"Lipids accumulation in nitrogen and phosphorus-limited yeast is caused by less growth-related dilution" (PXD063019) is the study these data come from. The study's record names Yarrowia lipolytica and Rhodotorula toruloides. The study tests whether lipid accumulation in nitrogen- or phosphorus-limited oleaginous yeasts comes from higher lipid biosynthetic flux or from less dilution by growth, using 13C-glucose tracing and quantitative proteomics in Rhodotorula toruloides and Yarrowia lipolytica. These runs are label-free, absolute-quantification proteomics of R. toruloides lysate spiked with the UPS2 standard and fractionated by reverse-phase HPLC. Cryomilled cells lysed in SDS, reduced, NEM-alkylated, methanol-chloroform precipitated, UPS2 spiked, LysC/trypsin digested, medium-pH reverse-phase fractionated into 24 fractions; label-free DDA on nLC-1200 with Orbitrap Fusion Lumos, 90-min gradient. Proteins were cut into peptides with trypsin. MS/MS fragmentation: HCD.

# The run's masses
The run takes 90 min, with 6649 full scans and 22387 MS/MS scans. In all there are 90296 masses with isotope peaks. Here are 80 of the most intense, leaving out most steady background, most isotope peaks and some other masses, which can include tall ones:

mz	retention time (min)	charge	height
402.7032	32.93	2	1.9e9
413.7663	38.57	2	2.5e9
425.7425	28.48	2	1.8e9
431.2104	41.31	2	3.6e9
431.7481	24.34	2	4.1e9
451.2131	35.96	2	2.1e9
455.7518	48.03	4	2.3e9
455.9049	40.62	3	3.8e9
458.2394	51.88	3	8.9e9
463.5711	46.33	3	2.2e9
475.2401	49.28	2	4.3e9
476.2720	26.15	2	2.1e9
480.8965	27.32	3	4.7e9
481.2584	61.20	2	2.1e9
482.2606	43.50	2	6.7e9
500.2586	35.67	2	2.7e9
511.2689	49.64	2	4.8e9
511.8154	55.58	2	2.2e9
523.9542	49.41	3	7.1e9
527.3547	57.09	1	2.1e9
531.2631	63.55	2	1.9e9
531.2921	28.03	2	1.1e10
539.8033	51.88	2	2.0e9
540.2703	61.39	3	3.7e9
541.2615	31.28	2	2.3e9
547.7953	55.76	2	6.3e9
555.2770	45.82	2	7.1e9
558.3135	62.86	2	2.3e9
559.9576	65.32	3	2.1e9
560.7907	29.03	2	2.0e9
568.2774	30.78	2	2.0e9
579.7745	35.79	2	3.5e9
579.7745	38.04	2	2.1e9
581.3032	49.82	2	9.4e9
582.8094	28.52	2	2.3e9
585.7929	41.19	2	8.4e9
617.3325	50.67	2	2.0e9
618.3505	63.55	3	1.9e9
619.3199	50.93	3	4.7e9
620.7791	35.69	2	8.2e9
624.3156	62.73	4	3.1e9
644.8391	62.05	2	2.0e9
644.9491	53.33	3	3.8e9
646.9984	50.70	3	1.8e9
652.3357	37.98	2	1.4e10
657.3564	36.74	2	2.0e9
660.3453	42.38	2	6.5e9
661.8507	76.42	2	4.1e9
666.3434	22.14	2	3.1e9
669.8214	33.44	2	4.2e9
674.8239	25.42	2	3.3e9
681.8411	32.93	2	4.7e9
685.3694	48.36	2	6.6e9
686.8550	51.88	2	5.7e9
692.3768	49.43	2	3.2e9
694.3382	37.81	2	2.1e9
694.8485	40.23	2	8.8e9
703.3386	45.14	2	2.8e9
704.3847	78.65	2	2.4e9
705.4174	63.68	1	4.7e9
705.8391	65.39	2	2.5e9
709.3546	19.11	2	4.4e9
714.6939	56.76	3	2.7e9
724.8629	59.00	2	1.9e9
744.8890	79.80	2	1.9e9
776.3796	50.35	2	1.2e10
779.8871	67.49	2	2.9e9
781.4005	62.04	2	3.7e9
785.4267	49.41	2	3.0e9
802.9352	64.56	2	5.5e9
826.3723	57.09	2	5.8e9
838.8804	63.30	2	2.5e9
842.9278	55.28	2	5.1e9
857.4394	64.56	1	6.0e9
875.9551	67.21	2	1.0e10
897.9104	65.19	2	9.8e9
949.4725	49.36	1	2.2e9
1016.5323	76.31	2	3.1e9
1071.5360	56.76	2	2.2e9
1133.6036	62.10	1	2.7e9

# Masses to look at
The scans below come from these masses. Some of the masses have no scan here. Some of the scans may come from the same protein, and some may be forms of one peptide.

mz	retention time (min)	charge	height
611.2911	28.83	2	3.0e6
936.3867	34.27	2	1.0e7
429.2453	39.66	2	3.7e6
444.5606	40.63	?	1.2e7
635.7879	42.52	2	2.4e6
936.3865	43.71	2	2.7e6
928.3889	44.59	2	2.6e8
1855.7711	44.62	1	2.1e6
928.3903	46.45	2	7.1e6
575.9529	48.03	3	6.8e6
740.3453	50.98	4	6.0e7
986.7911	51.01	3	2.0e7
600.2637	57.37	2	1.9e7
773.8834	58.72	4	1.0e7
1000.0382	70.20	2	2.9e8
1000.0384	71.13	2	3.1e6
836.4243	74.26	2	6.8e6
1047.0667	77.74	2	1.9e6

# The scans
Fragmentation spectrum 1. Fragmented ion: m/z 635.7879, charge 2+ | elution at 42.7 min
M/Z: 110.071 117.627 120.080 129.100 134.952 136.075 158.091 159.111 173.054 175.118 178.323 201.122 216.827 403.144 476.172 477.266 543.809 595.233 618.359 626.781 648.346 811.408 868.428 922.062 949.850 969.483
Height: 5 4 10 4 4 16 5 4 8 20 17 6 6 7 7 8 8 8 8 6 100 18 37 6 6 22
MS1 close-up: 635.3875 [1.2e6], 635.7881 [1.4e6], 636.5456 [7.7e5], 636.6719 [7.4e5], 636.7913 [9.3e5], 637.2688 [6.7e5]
Annotated peaks:
imm. F	120.080
imm. Y	136.075
y1-NH3	158.091
b2	173.054
y1	175.118
b4	403.144
parent-H2O 2+	626.781
y6	648.346
y7	811.408
y8	868.428
y9	969.483
Candidate sequences:
#1 GDETGYPFTAGR (very high)
From: BY PROTMAP: gi|472586646|gb|EMS24165.1| arrestin/PY protein 1 [Rhodosporidium toruloides NP11] gi|647398058|emb|CDR41665.1| RHTO0S06e03994g1_1 [Rhodosporidium toruloides] (FGENESH: predicted gene_3.343, A0A0K3CFP9)

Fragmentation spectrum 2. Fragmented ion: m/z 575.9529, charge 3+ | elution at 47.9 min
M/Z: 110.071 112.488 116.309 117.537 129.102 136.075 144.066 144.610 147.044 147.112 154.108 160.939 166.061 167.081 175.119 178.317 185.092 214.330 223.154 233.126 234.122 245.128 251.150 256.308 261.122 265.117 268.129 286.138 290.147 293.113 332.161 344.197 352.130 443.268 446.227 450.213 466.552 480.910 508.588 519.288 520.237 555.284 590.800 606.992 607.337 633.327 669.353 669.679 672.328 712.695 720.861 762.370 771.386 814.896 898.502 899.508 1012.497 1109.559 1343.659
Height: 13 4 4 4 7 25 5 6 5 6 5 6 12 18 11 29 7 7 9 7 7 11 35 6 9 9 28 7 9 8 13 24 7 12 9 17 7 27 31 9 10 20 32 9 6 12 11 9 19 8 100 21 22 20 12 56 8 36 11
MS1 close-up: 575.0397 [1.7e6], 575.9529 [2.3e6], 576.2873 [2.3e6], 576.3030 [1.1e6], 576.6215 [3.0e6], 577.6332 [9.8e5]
Annotated peaks:
imm. H	110.071
imm. Y	136.075
b2-H2O	167.081
y1	175.119
b2	185.092
int IH-CO	223.154
int PY-CO	233.126
int IH	251.150
int PY	261.122
b3-H2O	268.129
b3	286.138
y2	290.147
int PYA	332.161
y7 2+	450.213
y12 3+	480.910
y4	520.237
y9 2+	555.284
y10 2+	590.800
y5	633.327
y11 2+	672.328
y12 2+	720.861
y6	762.370
y13 2+	771.386
y14 2+	814.896
y8	1012.497
y9	1109.559
y11	1343.659
Candidate sequences:
#1 PSTPYAPIHEITEDR (very high)
From: Fatty acid synthase subunit alpha (FGENESH: predicted gene_1.360, A0A0K3C4G6)

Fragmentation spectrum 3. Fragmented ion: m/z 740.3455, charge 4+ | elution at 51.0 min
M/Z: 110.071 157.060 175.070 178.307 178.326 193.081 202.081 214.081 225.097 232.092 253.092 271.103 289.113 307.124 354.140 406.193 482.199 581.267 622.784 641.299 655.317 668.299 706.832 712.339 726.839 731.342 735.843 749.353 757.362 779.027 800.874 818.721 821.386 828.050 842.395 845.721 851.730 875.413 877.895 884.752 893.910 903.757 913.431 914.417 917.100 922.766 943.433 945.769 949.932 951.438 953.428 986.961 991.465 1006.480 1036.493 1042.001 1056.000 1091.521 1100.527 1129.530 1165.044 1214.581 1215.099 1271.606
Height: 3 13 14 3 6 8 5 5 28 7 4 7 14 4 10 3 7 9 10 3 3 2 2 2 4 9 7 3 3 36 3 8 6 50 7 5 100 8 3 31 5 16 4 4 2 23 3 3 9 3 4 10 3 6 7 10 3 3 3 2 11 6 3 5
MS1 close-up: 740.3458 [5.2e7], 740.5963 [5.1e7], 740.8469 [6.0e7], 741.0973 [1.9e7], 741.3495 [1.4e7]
Annotated peaks:
imm. H	110.071
y2-H2O	175.070
y2	193.081
int GGS	202.081
b2	225.097
y3-H2O	232.092
int HD	253.092
y4-H2O	289.113
y4	307.124
b3	354.140
y5	406.193
b4	482.199
b5	581.267
b12 2+	622.784
b6	668.299
b14 2+	706.832
y22 3+	712.339
y23 3+	731.342
parent-H2O 4+	735.843
b7-H2O	749.353
b15 2+	757.362
b23 3+	779.027
y17-NH3 2+	800.874
b16 2+	821.386
b24 3+	828.050
b25 3+	851.730
b26 3+	884.752
b27 3+	903.757
b18 2+	914.417
b28 3+	922.766
b19 2+	949.932
b9	953.428
b20 2+	1006.480
b21 2+	1042.001
Candidate sequences:
#1 SHEQVSVGEGPHPATQEGALAHDFAVGGSS (very high)
From: BY PROTMAP: gi|472586646|gb|EMS24165.1| arrestin/PY protein 1 [Rhodosporidium toruloides NP11] gi|647398058|emb|CDR41665.1| RHTO0S06e03994g1_1 [Rhodosporidium toruloides] (FGENESH: predicted gene_3.343, A0A0K3CFP9)

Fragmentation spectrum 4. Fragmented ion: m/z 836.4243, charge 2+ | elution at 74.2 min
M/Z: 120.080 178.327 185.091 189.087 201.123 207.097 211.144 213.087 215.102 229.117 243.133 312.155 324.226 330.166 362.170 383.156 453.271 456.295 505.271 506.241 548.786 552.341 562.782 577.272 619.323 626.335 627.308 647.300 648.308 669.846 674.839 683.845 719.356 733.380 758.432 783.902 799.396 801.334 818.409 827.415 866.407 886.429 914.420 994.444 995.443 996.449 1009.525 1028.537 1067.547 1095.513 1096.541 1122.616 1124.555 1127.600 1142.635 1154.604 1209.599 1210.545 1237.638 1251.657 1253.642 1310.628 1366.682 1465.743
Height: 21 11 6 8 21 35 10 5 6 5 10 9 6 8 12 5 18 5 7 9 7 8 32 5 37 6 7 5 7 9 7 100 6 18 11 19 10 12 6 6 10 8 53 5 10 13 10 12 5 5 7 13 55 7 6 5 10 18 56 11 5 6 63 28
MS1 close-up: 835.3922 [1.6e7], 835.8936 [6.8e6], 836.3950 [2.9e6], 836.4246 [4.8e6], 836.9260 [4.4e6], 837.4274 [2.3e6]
Annotated peaks:
a2	185.091
y2-H2O	189.087
int VT	201.123
y2	207.097
int IP	211.144
b2	213.087
int EV	229.117
int IE	243.133
int EVT-H2O	312.155
int IPL	324.226
int EVT	330.166
b4-H2O	383.156
int PLIE	453.271
b9 2+	506.241
int PLIEV	552.341
b10 2+	562.782
b11 2+	619.323
b12-H2O 2+	674.839
b12 2+	683.845
b13 2+	733.380
y7	758.432
b14 2+	783.902
b7	801.334
parent-H2O 2+	827.415
a8	886.429
b8	914.420
b9-NH3	994.444
b10	1124.555
y10	1142.635
b11	1237.638
b12	1366.682
b13	1465.743
Candidate sequences:
#1 DPSTEDRIPLIEVTS (very high)
From: Fatty acid synthase subunit alpha (FGENESH: predicted gene_1.360, A0A0K3C4G6)

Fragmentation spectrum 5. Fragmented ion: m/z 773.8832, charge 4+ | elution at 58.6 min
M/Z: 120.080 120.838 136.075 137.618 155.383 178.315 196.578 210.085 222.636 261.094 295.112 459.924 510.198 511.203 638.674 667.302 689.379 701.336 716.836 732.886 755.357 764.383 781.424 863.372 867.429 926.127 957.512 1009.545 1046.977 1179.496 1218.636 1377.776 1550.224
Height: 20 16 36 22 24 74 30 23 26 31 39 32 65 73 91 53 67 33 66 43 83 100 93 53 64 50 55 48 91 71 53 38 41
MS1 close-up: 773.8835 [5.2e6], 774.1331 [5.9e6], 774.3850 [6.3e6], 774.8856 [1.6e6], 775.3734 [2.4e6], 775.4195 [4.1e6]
Annotated peaks:
y14 3+	459.924
y20 3+	638.674
y14 2+	689.379
y15 2+	732.886
y16 2+	781.424
y27 3+	926.127
y20 2+	957.512
y10	1009.545
b11	1179.496
y14	1377.776
Candidate sequences:
#1 GSTAPQQHQEDPPGTPSPSALSNALAAHVAR (low)
From: BY PROTMAP: gi|472586646|gb|EMS24165.1| arrestin/PY protein 1 [Rhodosporidium toruloides NP11] gi|647398058|emb|CDR41665.1| RHTO0S06e03994g1_1 [Rhodosporidium toruloides] (FGENESH: predicted gene_3.343, A0A0K3CFP9), if the peptide is right

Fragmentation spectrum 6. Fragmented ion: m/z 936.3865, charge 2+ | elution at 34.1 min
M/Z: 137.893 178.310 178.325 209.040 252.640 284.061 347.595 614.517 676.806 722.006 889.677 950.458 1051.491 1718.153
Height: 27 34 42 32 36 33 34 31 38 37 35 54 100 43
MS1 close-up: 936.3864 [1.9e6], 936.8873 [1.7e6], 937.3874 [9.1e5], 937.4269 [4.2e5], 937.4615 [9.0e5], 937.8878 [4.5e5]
Annotated peaks:
y9	950.458
y10	1051.491
Candidate sequences:
#1 YMDM[Oxidation]TYTTTDSEGNVK (low)
#2 YM[Oxidation]DMTYTTTDSEGNVK (very low)
From: Fatty acid synthase subunit alpha (FGENESH: predicted gene_1.360, A0A0K3C4G6), if the peptide is right

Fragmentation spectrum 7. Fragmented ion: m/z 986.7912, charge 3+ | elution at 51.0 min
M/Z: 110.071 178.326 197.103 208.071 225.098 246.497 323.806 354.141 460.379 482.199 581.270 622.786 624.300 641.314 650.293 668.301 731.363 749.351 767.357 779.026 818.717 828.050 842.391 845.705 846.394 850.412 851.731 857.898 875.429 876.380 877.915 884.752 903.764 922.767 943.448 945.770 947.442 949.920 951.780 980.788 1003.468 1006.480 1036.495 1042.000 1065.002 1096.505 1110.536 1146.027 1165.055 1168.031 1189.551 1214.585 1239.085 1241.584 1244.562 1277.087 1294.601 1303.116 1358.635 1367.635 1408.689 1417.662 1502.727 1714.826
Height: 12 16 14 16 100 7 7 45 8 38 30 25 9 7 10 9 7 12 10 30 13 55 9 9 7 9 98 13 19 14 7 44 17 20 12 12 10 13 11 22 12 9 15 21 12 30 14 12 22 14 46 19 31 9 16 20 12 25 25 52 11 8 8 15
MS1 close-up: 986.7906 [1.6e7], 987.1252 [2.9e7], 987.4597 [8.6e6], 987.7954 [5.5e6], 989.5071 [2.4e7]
The same neutral mass as scan 3, in a different charge state and at about the same time. Recurring here: scan 3's b3, b4, b5, b6, b12 2+, b19 2+, b20 2+ and b21 2+.
Annotated peaks:
imm. H	110.071
a2	197.103
b2	225.098
b3	354.141
b4	482.199
b5	581.270
b12 2+	622.786
y7	624.300
b6-H2O	650.293
b6	668.301
b7-H2O	749.351
b7	767.357
y18 2+	857.898
y9	876.380
b19 2+	949.920
parent-H2O 3+	980.788
y21 2+	1003.468
b20 2+	1006.480
b21 2+	1042.000
y23 2+	1096.505
b22 2+	1110.536
y24 2+	1146.027
b23 2+	1168.031
y25 2+	1189.551
y26 2+	1239.085
b24 2+	1241.584
b12	1244.562
b25 2+	1277.087
y27-NH3 2+	1294.601
y27 2+	1303.116
y28-H2O 2+	1358.635
y28 2+	1367.635
y18	1714.826
Candidate sequences:
#1 SHEQVSVGEGPHPATQEGALAHDFAVGGSS (very high)
From: BY PROTMAP: gi|472586646|gb|EMS24165.1| arrestin/PY protein 1 [Rhodosporidium toruloides NP11] gi|647398058|emb|CDR41665.1| RHTO0S06e03994g1_1 [Rhodosporidium toruloides] (FGENESH: predicted gene_3.343, A0A0K3CFP9)

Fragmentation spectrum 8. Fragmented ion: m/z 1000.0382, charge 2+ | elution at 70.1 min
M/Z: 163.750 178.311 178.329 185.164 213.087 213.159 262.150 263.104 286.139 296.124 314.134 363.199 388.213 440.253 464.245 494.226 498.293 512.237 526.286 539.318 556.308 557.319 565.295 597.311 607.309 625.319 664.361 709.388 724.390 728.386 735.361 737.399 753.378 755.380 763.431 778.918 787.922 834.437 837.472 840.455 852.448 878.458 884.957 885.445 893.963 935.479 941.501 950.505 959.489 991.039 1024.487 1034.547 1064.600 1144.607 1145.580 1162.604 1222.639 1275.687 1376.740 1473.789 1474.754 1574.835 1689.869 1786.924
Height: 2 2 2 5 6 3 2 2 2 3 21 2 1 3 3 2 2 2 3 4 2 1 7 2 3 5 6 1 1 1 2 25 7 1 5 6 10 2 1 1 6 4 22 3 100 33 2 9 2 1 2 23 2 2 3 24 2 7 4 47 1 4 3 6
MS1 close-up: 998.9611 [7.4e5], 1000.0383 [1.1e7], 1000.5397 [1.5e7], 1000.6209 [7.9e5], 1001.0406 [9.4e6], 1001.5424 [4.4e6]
Annotated peaks:
a2	185.164
int PD	213.087
b2	213.159
y2	262.150
int PDT-H2O	296.124
int PDT	314.134
y3	363.199
int PTLQ	440.253
y4	464.245
a5	498.293
int PDTPT	512.237
b5	526.286
int PTLQV	539.318
y5	565.295
int PDTPTL	625.319
y6	664.361
b7	724.390
y14-H2O 2+	728.386
y14 2+	737.399
y7	763.431
y15-H2O 2+	778.918
y15 2+	787.922
b8	837.472
y8	878.458
y17-H2O 2+	884.957
y17-NH3 2+	885.445
y17 2+	893.963
y9	935.479
y18-H2O 2+	941.501
y18 2+	950.505
parent-H2O 2+	991.039
y10	1034.547
b10	1064.600
y11-H2O	1144.607
y11-NH3	1145.580
y11	1162.604
y12	1275.687
y13	1376.740
y14	1473.789
y15	1574.835
y16	1689.869
y17	1786.924
Candidate sequences:
#1 VLPDTPTLQVGDVVTTTSR (very high)
From: Fatty acid synthase subunit alpha (FGENESH: predicted gene_1.360, A0A0K3C4G6)

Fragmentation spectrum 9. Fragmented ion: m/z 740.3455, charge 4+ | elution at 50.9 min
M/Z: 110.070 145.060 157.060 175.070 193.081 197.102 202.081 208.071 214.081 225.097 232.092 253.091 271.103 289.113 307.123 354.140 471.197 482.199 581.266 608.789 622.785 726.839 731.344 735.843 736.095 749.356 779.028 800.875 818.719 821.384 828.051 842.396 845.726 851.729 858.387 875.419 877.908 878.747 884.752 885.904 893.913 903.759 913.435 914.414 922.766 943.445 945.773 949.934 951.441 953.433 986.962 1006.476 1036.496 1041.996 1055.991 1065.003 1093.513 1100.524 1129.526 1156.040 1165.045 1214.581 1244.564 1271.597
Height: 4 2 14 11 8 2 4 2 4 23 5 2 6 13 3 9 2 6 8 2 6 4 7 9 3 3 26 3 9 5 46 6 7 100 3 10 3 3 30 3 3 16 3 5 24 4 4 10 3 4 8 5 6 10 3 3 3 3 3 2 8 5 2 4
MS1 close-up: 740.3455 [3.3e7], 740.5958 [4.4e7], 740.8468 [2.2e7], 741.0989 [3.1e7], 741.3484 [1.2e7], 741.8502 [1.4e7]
Same precursor as scan 3 and at about the same time. The peaks in common include that scan's b24 3+, b25 3+, b26 3+, b27 3+, b28 3+, y2, y4 and y23 3+.
Annotated peaks:
imm. H	110.070
int GS	145.060
y2-H2O	175.070
y2	193.081
a2	197.102
int GGS	202.081
b2	225.097
y3-H2O	232.092
int HD	253.091
y4-H2O	289.113
y4	307.123
b3	354.140
int AHDF	471.197
b4	482.199
b5	581.266
b12 2+	622.785
y23 3+	731.344
parent-H2O 4+	735.843
parent-NH3 4+	736.095
b7-H2O	749.356
b23 3+	779.028
b16 2+	821.384
b24 3+	828.051
b25 3+	851.729
b26 3+	884.752
b17 2+	885.904
b27 3+	903.759
b18 2+	914.414
b28 3+	922.766
b19 2+	949.934
b9	953.433
b20 2+	1006.476
b21 2+	1041.996
b12	1244.564
Candidate sequences:
#1 SHEQVSVGEGPHPATQEGALAHDFAVGGSS (very high)
From: BY PROTMAP: gi|472586646|gb|EMS24165.1| arrestin/PY protein 1 [Rhodosporidium toruloides NP11] gi|647398058|emb|CDR41665.1| RHTO0S06e03994g1_1 [Rhodosporidium toruloides] (FGENESH: predicted gene_3.343, A0A0K3CFP9)

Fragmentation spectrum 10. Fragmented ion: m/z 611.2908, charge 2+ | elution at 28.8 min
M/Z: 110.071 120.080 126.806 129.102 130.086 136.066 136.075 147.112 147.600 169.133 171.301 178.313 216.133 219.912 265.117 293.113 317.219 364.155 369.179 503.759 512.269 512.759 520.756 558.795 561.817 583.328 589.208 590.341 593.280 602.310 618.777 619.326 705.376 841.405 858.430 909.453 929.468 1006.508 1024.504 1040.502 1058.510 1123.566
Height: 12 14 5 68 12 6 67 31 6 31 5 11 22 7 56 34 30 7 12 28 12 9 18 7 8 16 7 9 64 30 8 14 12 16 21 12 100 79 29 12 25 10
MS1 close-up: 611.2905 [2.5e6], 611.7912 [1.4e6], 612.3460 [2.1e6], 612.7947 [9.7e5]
Annotated peaks:
imm. H	110.071
y1-H2O	129.102
y1-NH3	130.086
imm. Y	136.075
y1	147.112
a2	265.117
b2	293.113
y3	317.219
y10-H2O 2+	520.756
y7	705.376
y8-NH3	841.405
y8	858.430
y9	929.468
y10-H2O	1040.502
y10	1058.510
Candidate sequences:
#1 YEAH[Oxidation]DSSVGIK (high)
From: Fatty acid synthase subunit alpha (FGENESH: predicted gene_1.360, A0A0K3C4G6)

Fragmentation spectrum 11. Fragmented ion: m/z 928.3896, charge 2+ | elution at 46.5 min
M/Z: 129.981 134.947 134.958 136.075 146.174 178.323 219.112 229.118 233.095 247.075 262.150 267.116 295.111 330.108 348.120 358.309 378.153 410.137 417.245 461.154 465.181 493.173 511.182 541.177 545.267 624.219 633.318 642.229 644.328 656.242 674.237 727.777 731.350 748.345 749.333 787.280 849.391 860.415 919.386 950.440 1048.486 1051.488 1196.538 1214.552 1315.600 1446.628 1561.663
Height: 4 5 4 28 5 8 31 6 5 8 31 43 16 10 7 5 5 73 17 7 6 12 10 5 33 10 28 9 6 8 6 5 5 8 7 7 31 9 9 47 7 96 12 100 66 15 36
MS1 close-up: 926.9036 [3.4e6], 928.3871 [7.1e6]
Annotated peaks:
imm. Y	136.075
int MT	233.095
int MD	247.075
a2	267.116
b2	295.111
int DMT-H2O	330.108
int DMT	348.120
b3	410.137
y4	417.245
int DMTY	511.182
b4	541.177
b5-H2O	624.219
y6	633.318
b5	642.229
y7	748.345
b6-H2O	787.280
y8	849.391
parent-H2O 2+	919.386
y9	950.440
y10	1051.488
y11-H2O	1196.538
y11	1214.552
y12	1315.600
y13	1446.628
y14	1561.663
Candidate sequences:
#1 YMDMTYTTTDSEGNVK (very high)
From: Fatty acid synthase subunit alpha (FGENESH: predicted gene_1.360, A0A0K3C4G6)

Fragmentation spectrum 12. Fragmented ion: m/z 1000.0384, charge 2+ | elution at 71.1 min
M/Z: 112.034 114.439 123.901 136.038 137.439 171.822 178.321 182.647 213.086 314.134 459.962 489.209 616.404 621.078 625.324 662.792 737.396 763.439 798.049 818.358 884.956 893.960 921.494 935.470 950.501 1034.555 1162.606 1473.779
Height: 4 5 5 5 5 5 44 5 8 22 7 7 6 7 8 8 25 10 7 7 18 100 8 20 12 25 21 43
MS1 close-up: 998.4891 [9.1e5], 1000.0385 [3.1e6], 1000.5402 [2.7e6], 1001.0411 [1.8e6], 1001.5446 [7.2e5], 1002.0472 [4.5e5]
The same precursor as scan 8. Shared peaks include scan 8's y7, y9, y10, y11, y14, y14 2+, y17 2+ and y18 2+.
Annotated peaks:
int PD	213.086
int PDT	314.134
y14 2+	737.396
y7	763.439
y17-H2O 2+	884.956
y17 2+	893.960
y9	935.470
y18 2+	950.501
y10	1034.555
y11	1162.606
y14	1473.779
Candidate sequences:
#1 VLPDTPTLQVGDVVTTTSR (high)
From: Fatty acid synthase subunit alpha (FGENESH: predicted gene_1.360, A0A0K3C4G6)

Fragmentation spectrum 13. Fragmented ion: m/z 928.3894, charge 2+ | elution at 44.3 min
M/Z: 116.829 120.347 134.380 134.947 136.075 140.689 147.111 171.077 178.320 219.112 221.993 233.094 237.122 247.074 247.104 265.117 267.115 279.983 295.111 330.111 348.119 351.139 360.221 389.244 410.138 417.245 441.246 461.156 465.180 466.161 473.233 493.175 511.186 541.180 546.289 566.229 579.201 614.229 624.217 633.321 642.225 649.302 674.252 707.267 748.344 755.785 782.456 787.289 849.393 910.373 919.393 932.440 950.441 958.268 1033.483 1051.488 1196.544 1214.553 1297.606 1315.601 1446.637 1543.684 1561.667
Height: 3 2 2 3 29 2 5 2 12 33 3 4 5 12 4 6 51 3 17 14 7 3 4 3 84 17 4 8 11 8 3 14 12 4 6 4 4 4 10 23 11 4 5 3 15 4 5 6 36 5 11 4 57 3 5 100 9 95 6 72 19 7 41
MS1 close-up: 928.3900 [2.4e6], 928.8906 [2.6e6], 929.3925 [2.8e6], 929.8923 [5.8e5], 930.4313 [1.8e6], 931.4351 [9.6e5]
Same precursor as scan 11, but 2 min earlier. Shared peaks include scan 11's y7, y8, y9, y10, y11, y12, y13 and y14.
Annotated peaks:
imm. Y	136.075
y1	147.111
int MT	233.094
int TY-CO	237.122
int MD	247.074
int TY	265.117
a2	267.115
b2	295.111
int DMT-H2O	330.111
int DMT	348.119
y3	360.221
b3	410.138
y4	417.245
int DMTY	511.186
b4	541.180
y5	546.289
a5	614.229
b5-H2O	624.217
y6	633.321
b5	642.225
y12-H2O 2+	649.302
y7	748.344
y8	849.393
y9	950.441
y10-H2O	1033.483
y10	1051.488
y11-H2O	1196.544
y11	1214.553
y12	1315.601
y13	1446.637
y14	1561.667
Candidate sequences:
#1 YMDMTYTTTDSEGNVK (very high)
From: Fatty acid synthase subunit alpha (FGENESH: predicted gene_1.360, A0A0K3C4G6)

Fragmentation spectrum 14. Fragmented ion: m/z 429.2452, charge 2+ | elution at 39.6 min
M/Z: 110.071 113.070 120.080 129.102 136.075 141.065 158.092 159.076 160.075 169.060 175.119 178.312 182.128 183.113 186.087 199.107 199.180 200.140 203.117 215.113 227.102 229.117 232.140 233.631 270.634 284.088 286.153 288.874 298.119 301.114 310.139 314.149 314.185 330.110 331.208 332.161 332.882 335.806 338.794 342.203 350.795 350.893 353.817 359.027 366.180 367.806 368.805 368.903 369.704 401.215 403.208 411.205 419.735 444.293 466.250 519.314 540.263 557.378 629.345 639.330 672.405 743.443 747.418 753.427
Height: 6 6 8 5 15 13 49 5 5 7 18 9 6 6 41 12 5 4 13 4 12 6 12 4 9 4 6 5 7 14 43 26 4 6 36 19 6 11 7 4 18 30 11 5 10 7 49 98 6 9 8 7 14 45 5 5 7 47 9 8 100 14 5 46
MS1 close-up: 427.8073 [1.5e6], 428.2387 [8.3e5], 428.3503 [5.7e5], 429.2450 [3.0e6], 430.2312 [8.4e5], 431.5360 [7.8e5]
Annotated peaks:
a2	158.092
b2-NH3	169.060
y1	175.119
b2	186.087
y2-NH3	215.113
y2	232.140
b3-NH3	284.088
b3	301.114
y3-NH3	314.185
y3	331.208
int DLL	342.203
y4	444.293
y5	557.378
y6	672.405
y7	743.443
Candidate sequences:
#1 NADLLVGR (very high)
From: Fatty acid synthase subunit alpha (FGENESH: predicted gene_1.360, A0A0K3C4G6)

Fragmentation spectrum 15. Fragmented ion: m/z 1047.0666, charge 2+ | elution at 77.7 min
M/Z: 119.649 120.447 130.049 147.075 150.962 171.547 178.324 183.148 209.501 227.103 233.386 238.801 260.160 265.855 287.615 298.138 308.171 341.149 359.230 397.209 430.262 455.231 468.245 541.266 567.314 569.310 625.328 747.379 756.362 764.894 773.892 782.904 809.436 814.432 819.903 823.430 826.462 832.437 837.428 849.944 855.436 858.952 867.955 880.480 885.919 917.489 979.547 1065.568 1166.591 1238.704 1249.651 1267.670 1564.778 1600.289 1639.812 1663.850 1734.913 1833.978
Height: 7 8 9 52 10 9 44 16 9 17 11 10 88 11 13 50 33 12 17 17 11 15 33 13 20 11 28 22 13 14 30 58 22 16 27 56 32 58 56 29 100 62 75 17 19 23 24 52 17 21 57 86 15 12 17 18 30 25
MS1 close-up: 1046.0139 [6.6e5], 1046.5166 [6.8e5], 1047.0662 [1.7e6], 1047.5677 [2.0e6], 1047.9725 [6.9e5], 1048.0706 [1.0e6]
Annotated peaks:
y1-NH3	130.049
y1	147.075
int PE	227.103
y2	260.160
int PEA	298.138
b3	308.171
y3	359.230
int PEAV	397.209
y4	430.262
int PEAVA	468.245
int PEAVAV	567.314
b12-H2O 2+	625.328
b14 2+	747.379
b7	756.362
b15-H2O 2+	773.892
b15 2+	782.904
y8-NH3	809.436
b16-H2O 2+	823.430
y8	826.462
b16 2+	832.437
b8-H2O	837.428
b8	855.436
b17-H2O 2+	858.952
b17 2+	867.955
b18 2+	917.489
b10	1065.568
y12	1238.704
b12-H2O	1249.651
b12	1267.670
b15	1564.778
b16	1663.850
b17	1734.913
b18	1833.978
Candidate sequences:
#1 VAHPTYSVPITTPEAVAVLQ (very high)
From: Fatty acid synthase subunit alpha (FGENESH: predicted gene_1.360, A0A0K3C4G6)

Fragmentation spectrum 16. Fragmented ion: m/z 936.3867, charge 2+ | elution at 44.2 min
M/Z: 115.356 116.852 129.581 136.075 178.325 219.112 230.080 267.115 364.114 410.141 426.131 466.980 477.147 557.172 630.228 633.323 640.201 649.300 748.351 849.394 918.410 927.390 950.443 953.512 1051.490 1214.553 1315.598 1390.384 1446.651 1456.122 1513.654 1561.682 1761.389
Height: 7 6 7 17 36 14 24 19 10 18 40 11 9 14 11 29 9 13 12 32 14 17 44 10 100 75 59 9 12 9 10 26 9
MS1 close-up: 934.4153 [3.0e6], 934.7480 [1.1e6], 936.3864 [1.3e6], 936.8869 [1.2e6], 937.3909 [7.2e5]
Relative to scan 11, this peptide measures about 15.99 Da heavier. Recurring here: scan 11's y7, y8, y9, y10, y11, y12, y13 and y14. Shifted by that mass: scan 11's b3 to 426.131, b4 to 557.172.
Annotated peaks:
imm. Y	136.075
b3	426.131
b4	557.172
y6	633.323
b5-H2O	640.201
y12-H2O 2+	649.300
y7	748.351
y8	849.394
parent-H2O 2+	927.390
y9	950.443
y10	1051.490
y11	1214.553
y12	1315.598
y13	1446.651
y14	1561.682
Candidate sequences:
#1 YM[Oxidation]DMTYTTTDSEGNVK (very high)
From: Fatty acid synthase subunit alpha (FGENESH: predicted gene_1.360, A0A0K3C4G6)

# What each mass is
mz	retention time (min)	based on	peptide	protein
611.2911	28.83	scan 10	YEAH[Oxidation]DSSVGIK	Fatty acid synthase subunit alpha (A0A0K3C4G6)
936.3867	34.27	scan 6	YMDM[Oxidation]TYTTTDSEGNVK (only a guess)	Fatty acid synthase subunit alpha (A0A0K3C4G6), if the peptide is right
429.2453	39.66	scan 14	NADLLVGR	Fatty acid synthase subunit alpha (A0A0K3C4G6)
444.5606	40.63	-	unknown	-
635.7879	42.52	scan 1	GDETGYPFTAGR	BY PROTMAP: gi|472586646|gb|EMS24165.1| arrestin/PY protein 1 [Rhodosporidium toruloides NP11] gi|647398058|emb|CDR41665.1| RHTO0S06e03994g1_1 [Rhodosporidium toruloides] (A0A0K3CFP9)
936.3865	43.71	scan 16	YM[Oxidation]DMTYTTTDSEGNVK	Fatty acid synthase subunit alpha (A0A0K3C4G6)
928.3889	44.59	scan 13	YMDMTYTTTDSEGNVK	Fatty acid synthase subunit alpha (A0A0K3C4G6)
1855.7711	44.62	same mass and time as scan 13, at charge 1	YMDMTYTTTDSEGNVK	Fatty acid synthase subunit alpha (A0A0K3C4G6)
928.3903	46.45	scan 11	YMDMTYTTTDSEGNVK	Fatty acid synthase subunit alpha (A0A0K3C4G6)
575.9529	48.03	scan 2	PSTPYAPIHEITEDR	Fatty acid synthase subunit alpha (A0A0K3C4G6)
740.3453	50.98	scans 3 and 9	SHEQVSVGEGPHPATQEGALAHDFAVGGSS	BY PROTMAP: gi|472586646|gb|EMS24165.1| arrestin/PY protein 1 [Rhodosporidium toruloides NP11] gi|647398058|emb|CDR41665.1| RHTO0S06e03994g1_1 [Rhodosporidium toruloides] (A0A0K3CFP9)
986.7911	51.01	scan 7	SHEQVSVGEGPHPATQEGALAHDFAVGGSS	BY PROTMAP: gi|472586646|gb|EMS24165.1| arrestin/PY protein 1 [Rhodosporidium toruloides NP11] gi|647398058|emb|CDR41665.1| RHTO0S06e03994g1_1 [Rhodosporidium toruloides] (A0A0K3CFP9)
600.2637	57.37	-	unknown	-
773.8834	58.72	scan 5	GSTAPQQHQEDPPGTPSPSALSNALAAHVAR (uncertain)	BY PROTMAP: gi|472586646|gb|EMS24165.1| arrestin/PY protein 1 [Rhodosporidium toruloides NP11] gi|647398058|emb|CDR41665.1| RHTO0S06e03994g1_1 [Rhodosporidium toruloides] (A0A0K3CFP9), if the peptide is right
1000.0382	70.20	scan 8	VLPDTPTLQVGDVVTTTSR	Fatty acid synthase subunit alpha (A0A0K3C4G6)
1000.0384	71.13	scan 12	VLPDTPTLQVGDVVTTTSR	Fatty acid synthase subunit alpha (A0A0K3C4G6)
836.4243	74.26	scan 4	DPSTEDRIPLIEVTS	Fatty acid synthase subunit alpha (A0A0K3C4G6)
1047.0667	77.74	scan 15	VAHPTYSVPITTPEAVAVLQ	Fatty acid synthase subunit alpha (A0A0K3C4G6)

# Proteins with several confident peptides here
- Scans 1, 3, 7 and 9: 2 peptides of BY PROTMAP: gi|472586646|gb|EMS24165.1| arrestin/PY protein 1 [Rhodosporidium toruloides NP11] gi|647398058|emb|CDR41665.1| RHTO0S06e03994g1_1 [Rhodosporidium toruloides] (FGENESH: predicted gene_3.343, A0A0K3CFP9). These scans cover residues 306-317 and 886-915 of its 915 residues. Scan 5 may belong here too.
- Scans 2, 4, 8, 10, 11, 12, 13, 14, 15 and 16: 7 peptides of Fatty acid synthase subunit alpha (FGENESH: predicted gene_1.360, A0A0K3C4G6). These scans cover residues 47-61, 166-184, 215-229, 247-266, 565-580, 838-845 and 951-961 of its 2928 residues. Scan 6 may belong here too.